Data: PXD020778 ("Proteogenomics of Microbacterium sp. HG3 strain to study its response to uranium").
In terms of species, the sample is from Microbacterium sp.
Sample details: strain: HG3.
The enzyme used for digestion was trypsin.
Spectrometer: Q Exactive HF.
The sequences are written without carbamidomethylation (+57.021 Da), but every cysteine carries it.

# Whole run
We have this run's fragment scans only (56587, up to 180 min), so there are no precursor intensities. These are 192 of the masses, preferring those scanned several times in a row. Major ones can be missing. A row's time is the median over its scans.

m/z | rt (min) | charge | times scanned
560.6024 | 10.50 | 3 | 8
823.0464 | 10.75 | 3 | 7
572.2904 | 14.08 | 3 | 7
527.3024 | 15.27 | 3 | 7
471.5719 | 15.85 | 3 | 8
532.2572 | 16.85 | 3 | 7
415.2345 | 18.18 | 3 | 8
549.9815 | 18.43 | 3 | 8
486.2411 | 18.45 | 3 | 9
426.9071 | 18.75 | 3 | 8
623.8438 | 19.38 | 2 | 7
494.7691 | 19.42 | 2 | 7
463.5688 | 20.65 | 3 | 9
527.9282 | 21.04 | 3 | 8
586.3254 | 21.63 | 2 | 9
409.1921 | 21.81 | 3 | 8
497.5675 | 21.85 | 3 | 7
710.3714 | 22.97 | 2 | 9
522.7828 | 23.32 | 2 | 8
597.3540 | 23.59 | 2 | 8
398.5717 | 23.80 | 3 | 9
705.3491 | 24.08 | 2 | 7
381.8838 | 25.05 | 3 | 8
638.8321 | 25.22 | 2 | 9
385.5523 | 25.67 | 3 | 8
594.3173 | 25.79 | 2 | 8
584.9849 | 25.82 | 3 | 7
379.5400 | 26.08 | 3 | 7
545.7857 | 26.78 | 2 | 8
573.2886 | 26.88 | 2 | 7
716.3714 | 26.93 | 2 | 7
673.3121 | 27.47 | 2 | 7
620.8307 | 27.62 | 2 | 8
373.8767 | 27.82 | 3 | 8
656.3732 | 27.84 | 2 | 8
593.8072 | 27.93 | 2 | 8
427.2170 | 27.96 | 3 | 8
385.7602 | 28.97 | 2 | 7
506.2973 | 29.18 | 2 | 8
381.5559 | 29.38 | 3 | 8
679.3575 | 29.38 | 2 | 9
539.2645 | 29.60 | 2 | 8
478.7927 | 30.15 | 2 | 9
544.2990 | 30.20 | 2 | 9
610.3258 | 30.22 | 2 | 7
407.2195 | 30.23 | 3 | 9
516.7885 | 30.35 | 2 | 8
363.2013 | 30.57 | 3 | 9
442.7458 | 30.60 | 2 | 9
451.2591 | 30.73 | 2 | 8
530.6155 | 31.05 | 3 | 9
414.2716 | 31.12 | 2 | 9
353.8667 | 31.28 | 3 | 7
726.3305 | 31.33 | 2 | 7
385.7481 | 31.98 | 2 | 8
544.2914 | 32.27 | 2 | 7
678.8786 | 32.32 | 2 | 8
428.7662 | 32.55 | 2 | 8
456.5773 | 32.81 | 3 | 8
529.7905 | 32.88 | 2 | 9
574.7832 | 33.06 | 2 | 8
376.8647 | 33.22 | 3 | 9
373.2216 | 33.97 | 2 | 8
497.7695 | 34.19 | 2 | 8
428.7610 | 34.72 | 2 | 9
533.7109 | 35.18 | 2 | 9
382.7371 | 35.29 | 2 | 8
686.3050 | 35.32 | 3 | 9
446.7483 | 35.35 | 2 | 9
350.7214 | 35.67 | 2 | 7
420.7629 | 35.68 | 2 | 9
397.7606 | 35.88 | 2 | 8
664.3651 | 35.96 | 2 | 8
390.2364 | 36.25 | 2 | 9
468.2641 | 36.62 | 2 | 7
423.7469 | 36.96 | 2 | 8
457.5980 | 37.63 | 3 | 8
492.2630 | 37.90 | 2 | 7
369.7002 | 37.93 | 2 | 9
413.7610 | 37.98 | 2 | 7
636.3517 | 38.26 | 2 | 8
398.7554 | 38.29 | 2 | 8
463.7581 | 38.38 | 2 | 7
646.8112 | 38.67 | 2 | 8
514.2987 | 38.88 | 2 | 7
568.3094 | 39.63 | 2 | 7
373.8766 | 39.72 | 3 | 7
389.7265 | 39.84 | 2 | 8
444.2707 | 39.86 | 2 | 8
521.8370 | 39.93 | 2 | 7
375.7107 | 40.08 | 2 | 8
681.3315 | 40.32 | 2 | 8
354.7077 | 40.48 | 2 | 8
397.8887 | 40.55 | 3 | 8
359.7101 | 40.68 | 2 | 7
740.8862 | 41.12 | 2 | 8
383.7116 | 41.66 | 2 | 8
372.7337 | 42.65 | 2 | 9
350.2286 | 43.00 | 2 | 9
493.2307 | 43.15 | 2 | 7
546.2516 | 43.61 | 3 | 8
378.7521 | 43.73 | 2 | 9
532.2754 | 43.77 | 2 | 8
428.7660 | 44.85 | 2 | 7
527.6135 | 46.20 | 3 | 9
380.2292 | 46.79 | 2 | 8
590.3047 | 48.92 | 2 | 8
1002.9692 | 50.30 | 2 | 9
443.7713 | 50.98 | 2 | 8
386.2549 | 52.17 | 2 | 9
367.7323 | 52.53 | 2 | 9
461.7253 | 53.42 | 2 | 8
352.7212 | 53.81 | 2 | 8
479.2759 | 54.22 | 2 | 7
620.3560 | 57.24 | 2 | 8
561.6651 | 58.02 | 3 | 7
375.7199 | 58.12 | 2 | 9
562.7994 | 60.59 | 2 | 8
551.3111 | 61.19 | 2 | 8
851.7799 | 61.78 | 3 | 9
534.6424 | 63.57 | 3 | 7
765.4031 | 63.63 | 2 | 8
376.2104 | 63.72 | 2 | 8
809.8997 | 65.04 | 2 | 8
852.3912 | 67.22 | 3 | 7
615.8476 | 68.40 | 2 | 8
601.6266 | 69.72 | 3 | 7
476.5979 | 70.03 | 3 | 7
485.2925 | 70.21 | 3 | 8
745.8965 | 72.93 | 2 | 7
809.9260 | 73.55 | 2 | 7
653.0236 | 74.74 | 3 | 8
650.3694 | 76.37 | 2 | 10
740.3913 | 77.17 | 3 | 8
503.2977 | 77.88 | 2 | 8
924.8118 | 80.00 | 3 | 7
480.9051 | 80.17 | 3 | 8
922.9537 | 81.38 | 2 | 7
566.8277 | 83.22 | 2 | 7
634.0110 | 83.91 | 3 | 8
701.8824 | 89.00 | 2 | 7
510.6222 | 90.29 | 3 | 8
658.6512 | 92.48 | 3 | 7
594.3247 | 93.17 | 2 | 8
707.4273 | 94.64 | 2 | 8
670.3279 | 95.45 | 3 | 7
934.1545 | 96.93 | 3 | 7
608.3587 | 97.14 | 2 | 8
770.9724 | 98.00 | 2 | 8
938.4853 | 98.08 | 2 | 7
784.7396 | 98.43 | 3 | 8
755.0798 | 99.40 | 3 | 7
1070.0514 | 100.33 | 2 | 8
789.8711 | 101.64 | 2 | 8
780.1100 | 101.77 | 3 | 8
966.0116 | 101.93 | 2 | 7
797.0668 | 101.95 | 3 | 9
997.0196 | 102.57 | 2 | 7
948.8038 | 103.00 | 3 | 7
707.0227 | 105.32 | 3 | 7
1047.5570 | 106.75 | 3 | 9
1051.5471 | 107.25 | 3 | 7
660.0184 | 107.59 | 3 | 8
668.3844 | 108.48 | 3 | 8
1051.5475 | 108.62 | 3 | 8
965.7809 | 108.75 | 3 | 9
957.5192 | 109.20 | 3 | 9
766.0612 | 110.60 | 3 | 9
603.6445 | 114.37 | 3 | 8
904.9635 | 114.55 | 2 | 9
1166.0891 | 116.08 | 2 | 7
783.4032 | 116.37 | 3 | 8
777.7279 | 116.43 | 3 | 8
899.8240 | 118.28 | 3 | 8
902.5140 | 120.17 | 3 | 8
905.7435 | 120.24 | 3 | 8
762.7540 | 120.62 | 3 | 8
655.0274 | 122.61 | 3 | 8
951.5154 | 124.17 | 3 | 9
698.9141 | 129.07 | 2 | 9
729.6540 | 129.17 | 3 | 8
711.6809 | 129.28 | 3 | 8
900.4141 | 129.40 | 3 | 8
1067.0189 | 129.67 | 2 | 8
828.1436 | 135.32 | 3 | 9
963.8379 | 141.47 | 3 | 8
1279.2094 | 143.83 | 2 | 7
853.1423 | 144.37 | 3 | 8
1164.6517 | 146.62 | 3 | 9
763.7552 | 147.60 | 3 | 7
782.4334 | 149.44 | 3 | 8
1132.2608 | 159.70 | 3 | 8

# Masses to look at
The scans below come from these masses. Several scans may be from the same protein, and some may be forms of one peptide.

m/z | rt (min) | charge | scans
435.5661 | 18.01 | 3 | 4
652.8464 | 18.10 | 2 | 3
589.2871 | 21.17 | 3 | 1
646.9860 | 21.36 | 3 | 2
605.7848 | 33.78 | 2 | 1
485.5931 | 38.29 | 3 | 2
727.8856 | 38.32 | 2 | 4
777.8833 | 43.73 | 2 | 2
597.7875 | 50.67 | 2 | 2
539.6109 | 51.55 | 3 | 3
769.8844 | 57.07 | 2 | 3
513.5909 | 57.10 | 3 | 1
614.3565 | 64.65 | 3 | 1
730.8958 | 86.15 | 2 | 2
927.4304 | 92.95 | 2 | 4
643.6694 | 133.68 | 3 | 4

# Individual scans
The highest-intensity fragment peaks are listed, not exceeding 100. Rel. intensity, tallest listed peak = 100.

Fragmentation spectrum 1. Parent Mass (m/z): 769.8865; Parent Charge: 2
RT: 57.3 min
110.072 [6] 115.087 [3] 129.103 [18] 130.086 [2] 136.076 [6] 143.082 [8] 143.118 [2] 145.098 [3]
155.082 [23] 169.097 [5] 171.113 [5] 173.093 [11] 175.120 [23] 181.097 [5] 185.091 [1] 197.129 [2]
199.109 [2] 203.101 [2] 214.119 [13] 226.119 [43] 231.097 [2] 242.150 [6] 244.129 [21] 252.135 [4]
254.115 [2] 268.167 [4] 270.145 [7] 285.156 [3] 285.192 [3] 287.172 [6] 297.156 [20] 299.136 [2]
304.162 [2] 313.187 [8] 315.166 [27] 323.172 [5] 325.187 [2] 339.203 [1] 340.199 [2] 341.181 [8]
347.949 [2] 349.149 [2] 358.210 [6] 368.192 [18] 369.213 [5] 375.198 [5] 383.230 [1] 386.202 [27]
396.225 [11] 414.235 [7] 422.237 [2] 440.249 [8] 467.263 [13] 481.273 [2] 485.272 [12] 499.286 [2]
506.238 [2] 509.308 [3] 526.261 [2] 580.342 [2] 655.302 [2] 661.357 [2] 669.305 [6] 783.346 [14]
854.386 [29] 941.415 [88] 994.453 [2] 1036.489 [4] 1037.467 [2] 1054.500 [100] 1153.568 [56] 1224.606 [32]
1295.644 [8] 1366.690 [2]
Top candidate: ATAAAVLSANYMAER, firm, 99%
From: Glycine dehydrogenase (decarboxylating) (gcvP, A0A4Y4BAK5, Microbacterium maritypicum)
Peak labels: 115.087 int AA-28, 136.076 immonium Y, 143.082 int AA, 143.118 int AV-28, 145.098 a2, 155.082 b2-18, 171.113 int AV, 173.093 b2, 175.120 y1, 214.119 int AAA, 226.119 b3-18, 242.150 int AAV, 244.129 b3, 287.172 a4, 297.156 b4-18, 304.162 y2, 313.187 int AAAV, 315.166 b4, 349.149 int ANY, 358.210 a5, 368.192 b5-18, 375.198 y3, 386.202 b5, 467.263 b6-18, 485.272 b6, 506.238 y4, 580.342 b7-18, 669.305 y5, 783.346 y6, 854.386 y7, 941.415 y8, 1036.489 y9-18, 1037.467 y9-17, 1054.500 y9, 1153.568 y10, 1224.606 y11, 1295.644 y12, 1366.690 y13

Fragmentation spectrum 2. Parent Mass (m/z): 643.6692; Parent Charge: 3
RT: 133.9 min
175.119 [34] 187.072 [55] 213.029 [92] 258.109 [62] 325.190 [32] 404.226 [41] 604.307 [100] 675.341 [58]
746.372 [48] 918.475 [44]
Top candidate: ADALALIDEVTAAAAEAASR, good, 90%
Peak labels: 175.119 y1, 187.072 b2, 258.109 b3, 404.226 y4, 604.307 y6, 675.341 y7, 746.372 y8, 918.475 y10

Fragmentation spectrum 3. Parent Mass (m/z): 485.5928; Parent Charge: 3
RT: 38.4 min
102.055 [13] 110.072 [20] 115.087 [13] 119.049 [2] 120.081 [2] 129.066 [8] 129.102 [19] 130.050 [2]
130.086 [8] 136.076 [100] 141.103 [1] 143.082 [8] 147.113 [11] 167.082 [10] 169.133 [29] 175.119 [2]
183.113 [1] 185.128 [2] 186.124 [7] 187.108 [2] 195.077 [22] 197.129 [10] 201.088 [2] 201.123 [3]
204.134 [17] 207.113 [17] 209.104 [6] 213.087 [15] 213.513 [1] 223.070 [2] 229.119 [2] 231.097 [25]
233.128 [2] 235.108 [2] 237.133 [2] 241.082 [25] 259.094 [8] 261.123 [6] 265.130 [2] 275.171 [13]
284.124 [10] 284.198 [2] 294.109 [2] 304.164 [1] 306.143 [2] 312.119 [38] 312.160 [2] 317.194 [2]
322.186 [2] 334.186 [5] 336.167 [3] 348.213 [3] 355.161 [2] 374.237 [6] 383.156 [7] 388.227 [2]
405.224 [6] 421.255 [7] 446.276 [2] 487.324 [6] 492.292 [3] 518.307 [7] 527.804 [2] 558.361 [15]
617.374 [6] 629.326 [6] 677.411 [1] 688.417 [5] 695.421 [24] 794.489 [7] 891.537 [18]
Top candidate: EEAAYPVHALVAGK, firm, 99%
From: Glycine dehydrogenase (decarboxylating) (gcvP, A0A4Y4BAK5, Microbacterium maritypicum)
Peak labels: 102.055 a1, 110.072 immonium H, 115.087 int AA-28, 129.066 int AG, 129.102 y1-18, 130.086 y1-17, 136.076 immonium Y, 143.082 int AA, 147.113 y1, 169.133 int PV-28, 185.128 int AL, 186.124 y2-18, 187.108 y2-17, 197.129 int PV, 201.088 int EA, 204.134 y2, 207.113 int AY-28, 209.104 int HA, 231.097 a2, 233.128 int YP-28, 235.108 int AY, 237.133 int VH, 241.082 b2-18, 259.094 b2, 261.123 int YP, 275.171 y3, 284.198 int ALV, 306.143 int AAY, 312.119 b3-18, 322.186 int HAL, 334.186 int PVH, 348.213 y7^2, 374.237 y4, 383.156 b4-18, 405.224 int PVHA, 421.255 int VHAL, 446.276 y9^2, 487.324 y5, 518.307 int PVHAL, 527.804 y10^2, 558.361 y6, 617.374 int PVHALV, 695.421 y7, 794.489 y8, 891.537 y9

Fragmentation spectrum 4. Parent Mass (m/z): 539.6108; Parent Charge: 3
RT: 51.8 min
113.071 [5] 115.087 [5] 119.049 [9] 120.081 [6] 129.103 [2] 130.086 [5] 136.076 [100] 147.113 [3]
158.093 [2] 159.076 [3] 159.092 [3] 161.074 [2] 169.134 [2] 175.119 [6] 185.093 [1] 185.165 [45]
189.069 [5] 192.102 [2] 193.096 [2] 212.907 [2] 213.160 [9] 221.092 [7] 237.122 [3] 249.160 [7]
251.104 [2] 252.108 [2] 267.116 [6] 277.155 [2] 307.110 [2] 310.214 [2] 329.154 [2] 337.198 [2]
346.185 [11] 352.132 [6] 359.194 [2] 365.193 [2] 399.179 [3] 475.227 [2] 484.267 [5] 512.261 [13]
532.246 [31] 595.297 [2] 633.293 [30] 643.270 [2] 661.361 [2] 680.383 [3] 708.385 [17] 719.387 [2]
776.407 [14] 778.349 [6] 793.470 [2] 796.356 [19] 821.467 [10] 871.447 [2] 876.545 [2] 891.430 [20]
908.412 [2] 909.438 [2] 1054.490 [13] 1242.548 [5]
Top candidate: LGGHFPVLYTGENGR, firm, 99%
From: Glycine dehydrogenase (decarboxylating) (gcvP, A0A4Y4BAK5, Microbacterium maritypicum)
Peak labels: 120.081 immonium F, 136.076 immonium Y, 158.093 y1-17, 159.076 int TG, 175.119 y1, 249.160 int LY-28, 252.108 int GGH, 277.155 int LY, 310.214 int PVL, 329.154 y3-17, 337.198 a4, 346.185 y3, 365.193 b4, 399.179 int GGHF, 475.227 y4, 484.267 a5, 512.261 b5, 532.246 y5, 633.293 y6, 680.383 a7, 708.385 b7, 778.349 y7-18, 793.470 a8, 796.356 y7, 821.467 b8, 891.430 y8-18, 909.438 y8
Another precursor seems to contribute: VIYGMYDGGFRPDK, 3+, precursor 539.93. Ions: 147.113 y1, 213.160 b2, 359.194 y3, 719.387 y6, 776.407 y7, 1054.490 y9, 1242.548 y11

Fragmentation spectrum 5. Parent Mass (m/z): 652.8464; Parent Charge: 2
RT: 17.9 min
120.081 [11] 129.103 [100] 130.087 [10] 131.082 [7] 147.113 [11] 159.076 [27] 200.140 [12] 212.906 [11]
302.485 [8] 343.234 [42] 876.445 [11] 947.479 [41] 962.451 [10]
Top candidate: SAAKAEEAGFPVK, good, 90%
From: Ketol-acid reductoisomerase (ilvC, A0ACD4B1R5, Microbacterium maritypicum)
Peak labels: 120.081 immonium F, 129.103 y1-18, 130.087 y1-17, 131.082 a2, 147.113 y1, 159.076 b2, 200.140 int AK, 343.234 y3, 876.445 y8, 947.479 y9, 962.451 b10

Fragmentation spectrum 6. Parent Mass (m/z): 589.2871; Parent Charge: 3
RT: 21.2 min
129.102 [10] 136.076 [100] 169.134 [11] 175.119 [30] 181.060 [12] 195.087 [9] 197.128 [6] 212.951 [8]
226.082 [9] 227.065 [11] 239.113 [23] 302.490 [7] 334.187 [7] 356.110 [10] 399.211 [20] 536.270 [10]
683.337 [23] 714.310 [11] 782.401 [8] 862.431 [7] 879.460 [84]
Top candidate: QDEYLTHPVFHSHR, good, 90%
From: Glycine dehydrogenase (decarboxylating) (gcvP, A0A4Y4BAK5, Microbacterium maritypicum)
Peak labels: 136.076 immonium Y, 169.134 int PV-28, 175.119 y1, 197.128 int PV, 226.082 b2-18, 227.065 b2-17, 239.113 int TH, 334.187 int HPV, 356.110 b3-17, 399.211 y3, 536.270 y4, 683.337 y5, 782.401 y6, 862.431 y7-17, 879.460 y7

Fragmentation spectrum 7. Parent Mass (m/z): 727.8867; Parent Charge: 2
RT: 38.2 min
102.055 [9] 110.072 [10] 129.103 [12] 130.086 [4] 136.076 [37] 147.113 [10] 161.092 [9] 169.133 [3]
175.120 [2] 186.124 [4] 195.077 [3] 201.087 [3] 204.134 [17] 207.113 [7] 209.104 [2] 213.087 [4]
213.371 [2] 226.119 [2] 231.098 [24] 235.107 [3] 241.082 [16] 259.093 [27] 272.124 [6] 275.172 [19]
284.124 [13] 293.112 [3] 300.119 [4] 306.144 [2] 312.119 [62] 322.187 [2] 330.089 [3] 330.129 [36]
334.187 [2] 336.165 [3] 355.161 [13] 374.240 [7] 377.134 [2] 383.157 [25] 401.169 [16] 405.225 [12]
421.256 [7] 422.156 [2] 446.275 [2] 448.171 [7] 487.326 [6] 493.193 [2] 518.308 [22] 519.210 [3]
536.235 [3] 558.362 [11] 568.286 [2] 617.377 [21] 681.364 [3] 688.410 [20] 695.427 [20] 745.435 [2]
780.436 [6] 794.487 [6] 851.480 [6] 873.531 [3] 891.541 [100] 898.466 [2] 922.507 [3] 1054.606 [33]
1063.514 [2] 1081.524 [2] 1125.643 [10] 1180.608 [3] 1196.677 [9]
Same neutral mass as scan 3, at another charge and at about the same time. Recurring here: that scan's y3, y4, y5, y6, y7, y8, y9 and y9^2.
Top candidate: EEAAYPVHALVAGK, firm, 99%
From: Glycine dehydrogenase (decarboxylating) (gcvP, A0A4Y4BAK5, Microbacterium maritypicum)
Peak labels: 102.055 a1, 110.072 immonium H, 129.103 y1-18, 130.086 y1-17, 136.076 immonium Y, 147.113 y1, 186.124 y2-18, 201.087 int EA, 204.134 y2, 207.113 int AY-28, 209.104 int HA, 231.098 a2, 235.107 int AY, 241.082 b2-18, 259.093 b2, 272.124 int EAA, 275.172 y3, 306.144 int AAY, 312.119 b3-18, 322.187 int HAL, 330.129 b3, 334.187 int PVH, 374.240 y4, 383.157 b4-18, 401.169 b4, 405.225 int PVHA, 421.256 int VHAL, 446.275 y9^2, 487.326 y5, 518.308 int PVHAL, 558.362 y6, 617.377 int PVHALV, 695.427 y7, 794.487 y8, 891.541 y9, 1054.606 y10, 1063.514 b10-18, 1081.524 b10, 1125.643 y11, 1180.608 b11, 1196.677 y12

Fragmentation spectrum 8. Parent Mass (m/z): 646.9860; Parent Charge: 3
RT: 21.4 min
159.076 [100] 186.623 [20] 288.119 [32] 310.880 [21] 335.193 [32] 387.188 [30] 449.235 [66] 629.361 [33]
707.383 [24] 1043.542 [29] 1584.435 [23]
Top candidate: TGEVVGSHEGAHAFTVGQR, good, 90%
From: tRNA-specific 2-thiouridylase MnmA (mnmA, A0AAJ5SE68, Microbacterium maritypicum)
Peak labels: 159.076 b2, 288.119 b3, 387.188 b4, 449.235 y8-18^2, 707.383 y6, 1043.542 y10

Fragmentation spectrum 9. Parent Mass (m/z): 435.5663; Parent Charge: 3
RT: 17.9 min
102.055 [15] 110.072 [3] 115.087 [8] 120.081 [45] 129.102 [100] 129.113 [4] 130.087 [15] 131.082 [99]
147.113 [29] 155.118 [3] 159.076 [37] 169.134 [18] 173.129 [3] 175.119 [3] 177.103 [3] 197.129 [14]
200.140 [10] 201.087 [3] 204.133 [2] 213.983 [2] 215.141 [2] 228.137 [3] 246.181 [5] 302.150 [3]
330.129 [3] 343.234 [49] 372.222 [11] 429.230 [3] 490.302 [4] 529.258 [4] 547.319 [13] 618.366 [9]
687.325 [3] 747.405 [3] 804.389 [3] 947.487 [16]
The same neutral mass as scan 5, at another charge and at about the same time. Recurring here: that scan's b2, y1, y3 and y9.
Top candidate: SAAKAEEAGFPVK, firm, 99%
From: Ketol-acid reductoisomerase (ilvC, A0ACD4B1R5, Microbacterium maritypicum)
Peak labels: 102.055 immonium E, 120.081 immonium F, 129.102 y1-18, 130.087 y1-17, 131.082 a2, 147.113 y1, 159.076 b2, 169.134 int PV-28, 197.129 int PV, 200.140 int AK, 201.087 int AE, 246.181 y2, 302.150 int GFP, 330.129 int AEE, 343.234 y3, 490.302 y4, 547.319 y5, 618.366 y6, 687.325 b7, 747.405 y7, 947.487 y9

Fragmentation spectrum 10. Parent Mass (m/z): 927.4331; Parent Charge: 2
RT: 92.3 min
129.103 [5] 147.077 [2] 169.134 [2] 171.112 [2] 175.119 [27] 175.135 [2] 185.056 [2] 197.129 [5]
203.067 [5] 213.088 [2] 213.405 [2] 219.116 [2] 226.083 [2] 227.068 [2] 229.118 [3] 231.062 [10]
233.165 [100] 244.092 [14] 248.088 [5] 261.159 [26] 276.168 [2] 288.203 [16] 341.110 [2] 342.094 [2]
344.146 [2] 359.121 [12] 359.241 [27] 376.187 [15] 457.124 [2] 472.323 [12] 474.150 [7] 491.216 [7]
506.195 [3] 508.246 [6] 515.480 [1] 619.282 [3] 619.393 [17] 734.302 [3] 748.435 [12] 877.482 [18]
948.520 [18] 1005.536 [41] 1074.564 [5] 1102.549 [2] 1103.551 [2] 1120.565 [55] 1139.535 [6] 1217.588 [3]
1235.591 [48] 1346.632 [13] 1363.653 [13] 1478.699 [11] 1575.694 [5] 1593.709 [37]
Top candidate: FIDDQDN(deam)GAEEFLALR, firm, 99%
From: Ketol-acid reductoisomerase (ilvC, A0ACD4B1R5, Microbacterium maritypicum)
Peak labels: 175.119 y1, 203.067 int DD-28, 229.118 int ID, 231.062 int DD, 233.165 a2, 244.092 int DQ, 261.159 b2, 288.203 y2, 344.146 int IDD, 359.121 int DDQ, 359.241 y3, 376.187 b3, 472.323 y4, 474.150 int DDQD, 491.216 b4, 619.393 y5, 734.302 b6, 748.435 y6, 877.482 y7, 948.520 y8, 1005.536 y9, 1102.549 y10-18, 1103.551 y10-17, 1120.565 y10, 1217.588 y11-18, 1235.591 y11, 1346.632 y12-17, 1363.653 y12, 1575.694 y14-18, 1593.709 y14

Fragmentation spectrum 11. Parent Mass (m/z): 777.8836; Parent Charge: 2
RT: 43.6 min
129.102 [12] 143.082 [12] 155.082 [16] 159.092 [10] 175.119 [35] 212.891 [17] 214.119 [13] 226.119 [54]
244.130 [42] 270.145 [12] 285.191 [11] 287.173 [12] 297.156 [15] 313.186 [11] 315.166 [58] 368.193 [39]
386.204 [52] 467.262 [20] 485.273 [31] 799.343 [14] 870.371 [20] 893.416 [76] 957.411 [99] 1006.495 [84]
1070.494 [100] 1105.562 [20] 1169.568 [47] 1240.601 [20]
Compared with scan 1, the neutral mass is about 15.99 Da heavier. The peaks in common include that scan's b3, b4, b5, b6 and y1. Shifted by that mass: scan 1's y6 to 799.343, y7 to 870.371, y8 to 957.411, y9 to 1070.494, y10 to 1169.568.
Top candidate: ATAAAVLSANYM(ox)AER, firm, 99%
From: Glycine dehydrogenase (decarboxylating) (gcvP, A0A4Y4BAK5, Microbacterium maritypicum)
Peak labels: 143.082 int AA, 155.082 b2-18, 175.119 y1, 214.119 int AAA, 226.119 b3-18, 244.130 b3, 287.173 a4, 297.156 b4-18, 313.186 int AAAV, 315.166 b4, 368.193 b5-18, 386.204 b5, 467.262 b6-18, 485.273 b6, 799.343 y6, 870.371 y7, 893.416 y8-64, 957.411 y8, 1006.495 y9-64, 1070.494 y9, 1105.562 y10-64, 1169.568 y10, 1240.601 y11

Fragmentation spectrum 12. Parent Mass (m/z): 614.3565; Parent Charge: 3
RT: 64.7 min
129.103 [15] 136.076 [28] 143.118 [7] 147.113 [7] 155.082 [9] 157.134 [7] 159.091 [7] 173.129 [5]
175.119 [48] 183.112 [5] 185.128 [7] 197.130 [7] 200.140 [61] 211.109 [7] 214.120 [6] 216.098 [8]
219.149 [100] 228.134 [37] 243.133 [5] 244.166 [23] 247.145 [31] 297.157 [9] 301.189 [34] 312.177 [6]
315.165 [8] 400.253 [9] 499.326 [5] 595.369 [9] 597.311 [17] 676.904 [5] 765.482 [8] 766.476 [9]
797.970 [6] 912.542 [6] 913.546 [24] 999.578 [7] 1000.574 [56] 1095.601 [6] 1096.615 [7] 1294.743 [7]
Top candidate: FVLEVRPVSN(deam)TVVVGPK, good, 85%
From: tRNA-specific 2-thiouridylase MnmA (mnmA, A0AAJ5SE68, Microbacterium maritypicum)
Peak labels: 129.103 y1-18, 147.113 y1, 155.082 int GP, 197.130 int PV, 219.149 a2, 243.133 int LE, 244.166 y2, 247.145 b2, 301.189 y3, 400.253 y4, 499.326 y5, 676.904 y13^2, 797.970 y15^2, 1000.574 y10

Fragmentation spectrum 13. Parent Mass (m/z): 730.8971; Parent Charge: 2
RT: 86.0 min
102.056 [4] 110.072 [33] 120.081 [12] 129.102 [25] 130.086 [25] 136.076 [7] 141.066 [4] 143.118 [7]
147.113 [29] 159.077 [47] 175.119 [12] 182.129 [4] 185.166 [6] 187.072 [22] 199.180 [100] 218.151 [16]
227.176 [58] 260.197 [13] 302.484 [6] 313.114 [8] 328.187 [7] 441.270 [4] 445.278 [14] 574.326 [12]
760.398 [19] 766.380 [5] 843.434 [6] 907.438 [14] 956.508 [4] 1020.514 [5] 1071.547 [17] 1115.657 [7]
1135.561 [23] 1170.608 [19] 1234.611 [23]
Top candidate: LIVDLM(ox)WEGGIAK, firm, 99%
From: Ketol-acid reductoisomerase (ilvC, A0ACD4B1R5, Microbacterium maritypicum)
Peak labels: 102.056 immonium E, 129.102 y1-18, 130.086 y1-17, 147.113 y1, 159.077 int EG-28, 187.072 int EG, 199.180 a2, 218.151 y2, 227.176 b2, 328.187 int IVD, 441.270 b4, 445.278 y5, 574.326 y6, 760.398 y7, 843.434 y8-64, 907.438 y8, 1020.514 y9, 1071.547 y10-64, 1135.561 y10, 1234.611 y11

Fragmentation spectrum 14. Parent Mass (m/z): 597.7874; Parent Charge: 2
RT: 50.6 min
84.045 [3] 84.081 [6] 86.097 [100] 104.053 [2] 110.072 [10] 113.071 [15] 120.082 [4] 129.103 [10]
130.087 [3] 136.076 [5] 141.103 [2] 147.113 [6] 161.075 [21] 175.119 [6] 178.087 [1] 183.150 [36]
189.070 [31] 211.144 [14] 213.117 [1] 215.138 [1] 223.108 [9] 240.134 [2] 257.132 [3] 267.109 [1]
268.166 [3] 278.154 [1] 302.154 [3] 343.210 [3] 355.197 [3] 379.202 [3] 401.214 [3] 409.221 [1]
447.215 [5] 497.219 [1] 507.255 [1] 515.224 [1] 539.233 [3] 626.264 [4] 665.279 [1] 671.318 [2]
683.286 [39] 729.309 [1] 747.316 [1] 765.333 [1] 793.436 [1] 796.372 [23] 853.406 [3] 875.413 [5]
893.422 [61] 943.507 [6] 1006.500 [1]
Top candidate: GMIPLGSCTMK, firm, 99%
From: Glycine dehydrogenase (decarboxylating) (gcvP, A0A4Y4BAK5, Microbacterium maritypicum)
Peak labels: 84.081 immonium K-17, 86.097 immonium L/I, 104.053 immonium M, 129.103 y1-18, 130.087 y1-17, 147.113 y1, 161.075 a2, 183.150 int IP-28, 189.070 b2, 211.144 int IP, 268.166 int PLG, 278.154 y2, 302.154 b3, 355.197 int PLGS, 379.202 y3, 447.215 y8^2, 539.233 y4, 626.264 y5, 665.279 y6-18, 683.286 y6, 796.372 y7, 875.413 y8-18, 893.422 y8, 1006.500 y9

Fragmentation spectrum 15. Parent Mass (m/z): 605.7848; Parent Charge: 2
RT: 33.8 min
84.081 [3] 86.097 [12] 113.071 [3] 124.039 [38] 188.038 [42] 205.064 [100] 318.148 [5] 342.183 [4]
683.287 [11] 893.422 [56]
Relative to scan 14, this peptide measures about 15.99 Da heavier. The peaks in common include that scan's y6 and y8. Moved by the same mass: scan 14's b2 to 205.064, b3 to 318.148.
Top candidate: GM(ox)IPLGSCTMK, good, 90%
From: Glycine dehydrogenase (decarboxylating) (gcvP, A0A4Y4BAK5, Microbacterium maritypicum)
Peak labels: 84.081 immonium K-17, 86.097 immonium L/I, 205.064 b2, 318.148 b3, 683.287 y6, 893.422 y8

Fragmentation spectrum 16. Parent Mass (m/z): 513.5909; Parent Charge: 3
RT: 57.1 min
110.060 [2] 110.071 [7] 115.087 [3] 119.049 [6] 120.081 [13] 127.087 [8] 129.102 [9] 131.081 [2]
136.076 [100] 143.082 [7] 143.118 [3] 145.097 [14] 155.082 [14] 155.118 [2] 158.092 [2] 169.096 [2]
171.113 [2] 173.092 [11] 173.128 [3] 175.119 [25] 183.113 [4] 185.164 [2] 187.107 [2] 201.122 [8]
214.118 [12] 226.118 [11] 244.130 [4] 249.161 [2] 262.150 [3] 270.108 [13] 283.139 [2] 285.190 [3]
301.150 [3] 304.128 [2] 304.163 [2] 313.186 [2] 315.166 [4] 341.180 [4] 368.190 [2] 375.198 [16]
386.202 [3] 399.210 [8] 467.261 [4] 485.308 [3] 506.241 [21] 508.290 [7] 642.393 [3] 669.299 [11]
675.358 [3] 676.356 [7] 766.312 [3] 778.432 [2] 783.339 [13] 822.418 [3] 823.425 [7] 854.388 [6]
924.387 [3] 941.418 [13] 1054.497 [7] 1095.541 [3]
Same neutral mass as scan 1, in a different charge state and at about the same time. The peaks in common include that scan's y2, y3, y4, y5, y6, y7, y8 and y9.
Top candidate: ATAAAVLSANYMAER, firm, 99%
From: Glycine dehydrogenase (decarboxylating) (gcvP, A0A4Y4BAK5, Microbacterium maritypicum)
Peak labels: 115.087 int AA-28, 136.076 immonium Y, 143.082 int AA, 143.118 int AV-28, 145.097 a2, 155.082 b2-18, 158.092 y1-17, 171.113 int AV, 173.092 b2, 173.128 int LS-28, 175.119 y1, 183.113 int LS-18, 201.122 int LS, 214.118 int AAA, 226.118 b3-18, 244.130 b3, 304.163 y2, 313.186 int AAAV, 315.166 b4, 368.190 b5-18, 375.198 y3, 386.202 b5, 467.261 b6-18, 506.241 y4, 669.299 y5, 766.312 y6-17, 783.339 y6, 854.388 y7, 924.387 y8-17, 941.418 y8, 1054.497 y9

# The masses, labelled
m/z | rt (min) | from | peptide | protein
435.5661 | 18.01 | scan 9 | SAAKAEEAGFPVK | ilvC
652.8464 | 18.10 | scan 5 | SAAKAEEAGFPVK | ilvC
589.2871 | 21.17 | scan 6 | QDEYLTHPVFHSHR | gcvP
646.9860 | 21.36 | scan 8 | TGEVVGSHEGAHAFTVGQR | mnmA
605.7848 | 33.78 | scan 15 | GM(ox)IPLGSCTMK | gcvP
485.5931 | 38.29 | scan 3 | EEAAYPVHALVAGK | gcvP
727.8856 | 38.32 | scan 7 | EEAAYPVHALVAGK | gcvP
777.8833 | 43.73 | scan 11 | ATAAAVLSANYM(ox)AER | gcvP
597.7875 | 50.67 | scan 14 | GMIPLGSCTMK | gcvP
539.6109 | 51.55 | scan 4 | LGGHFPVLYTGENGR | gcvP
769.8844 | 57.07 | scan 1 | ATAAAVLSANYMAER | gcvP
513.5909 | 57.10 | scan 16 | ATAAAVLSANYMAER | gcvP
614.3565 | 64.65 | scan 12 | FVLEVRPVSN(deam)TVVVGPK | mnmA
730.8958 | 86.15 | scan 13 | LIVDLM(ox)WEGGIAK | ilvC
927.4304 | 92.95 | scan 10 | FIDDQDN(deam)GAEEFLALR | ilvC
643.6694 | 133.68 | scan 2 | ADALALIDEVTAAAAEAASR | -

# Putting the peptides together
- Scans 1, 3, 4, 6, 7, 11, 14, 15 and 16: 5 peptides of Glycine dehydrogenase (decarboxylating) (gcvP, A0A4Y4BAK5, Microbacterium maritypicum). These scans cover residues 473-486, 508-518, 788-817 and 926-939 of its 967 residues.
- Scans 5, 9, 10 and 13: 3 peptides of Ketol-acid reductoisomerase (ilvC, A0ACD4B1R5, Microbacterium maritypicum). These scans cover residues 54-66, 235-247 and 292-307 of its 342 residues.
- Scans 8 and 12: 2 peptides of tRNA-specific 2-thiouridylase MnmA (mnmA, A0AAJ5SE68, Microbacterium maritypicum). These scans cover residues 224-242 and 258-274 of its 365 residues.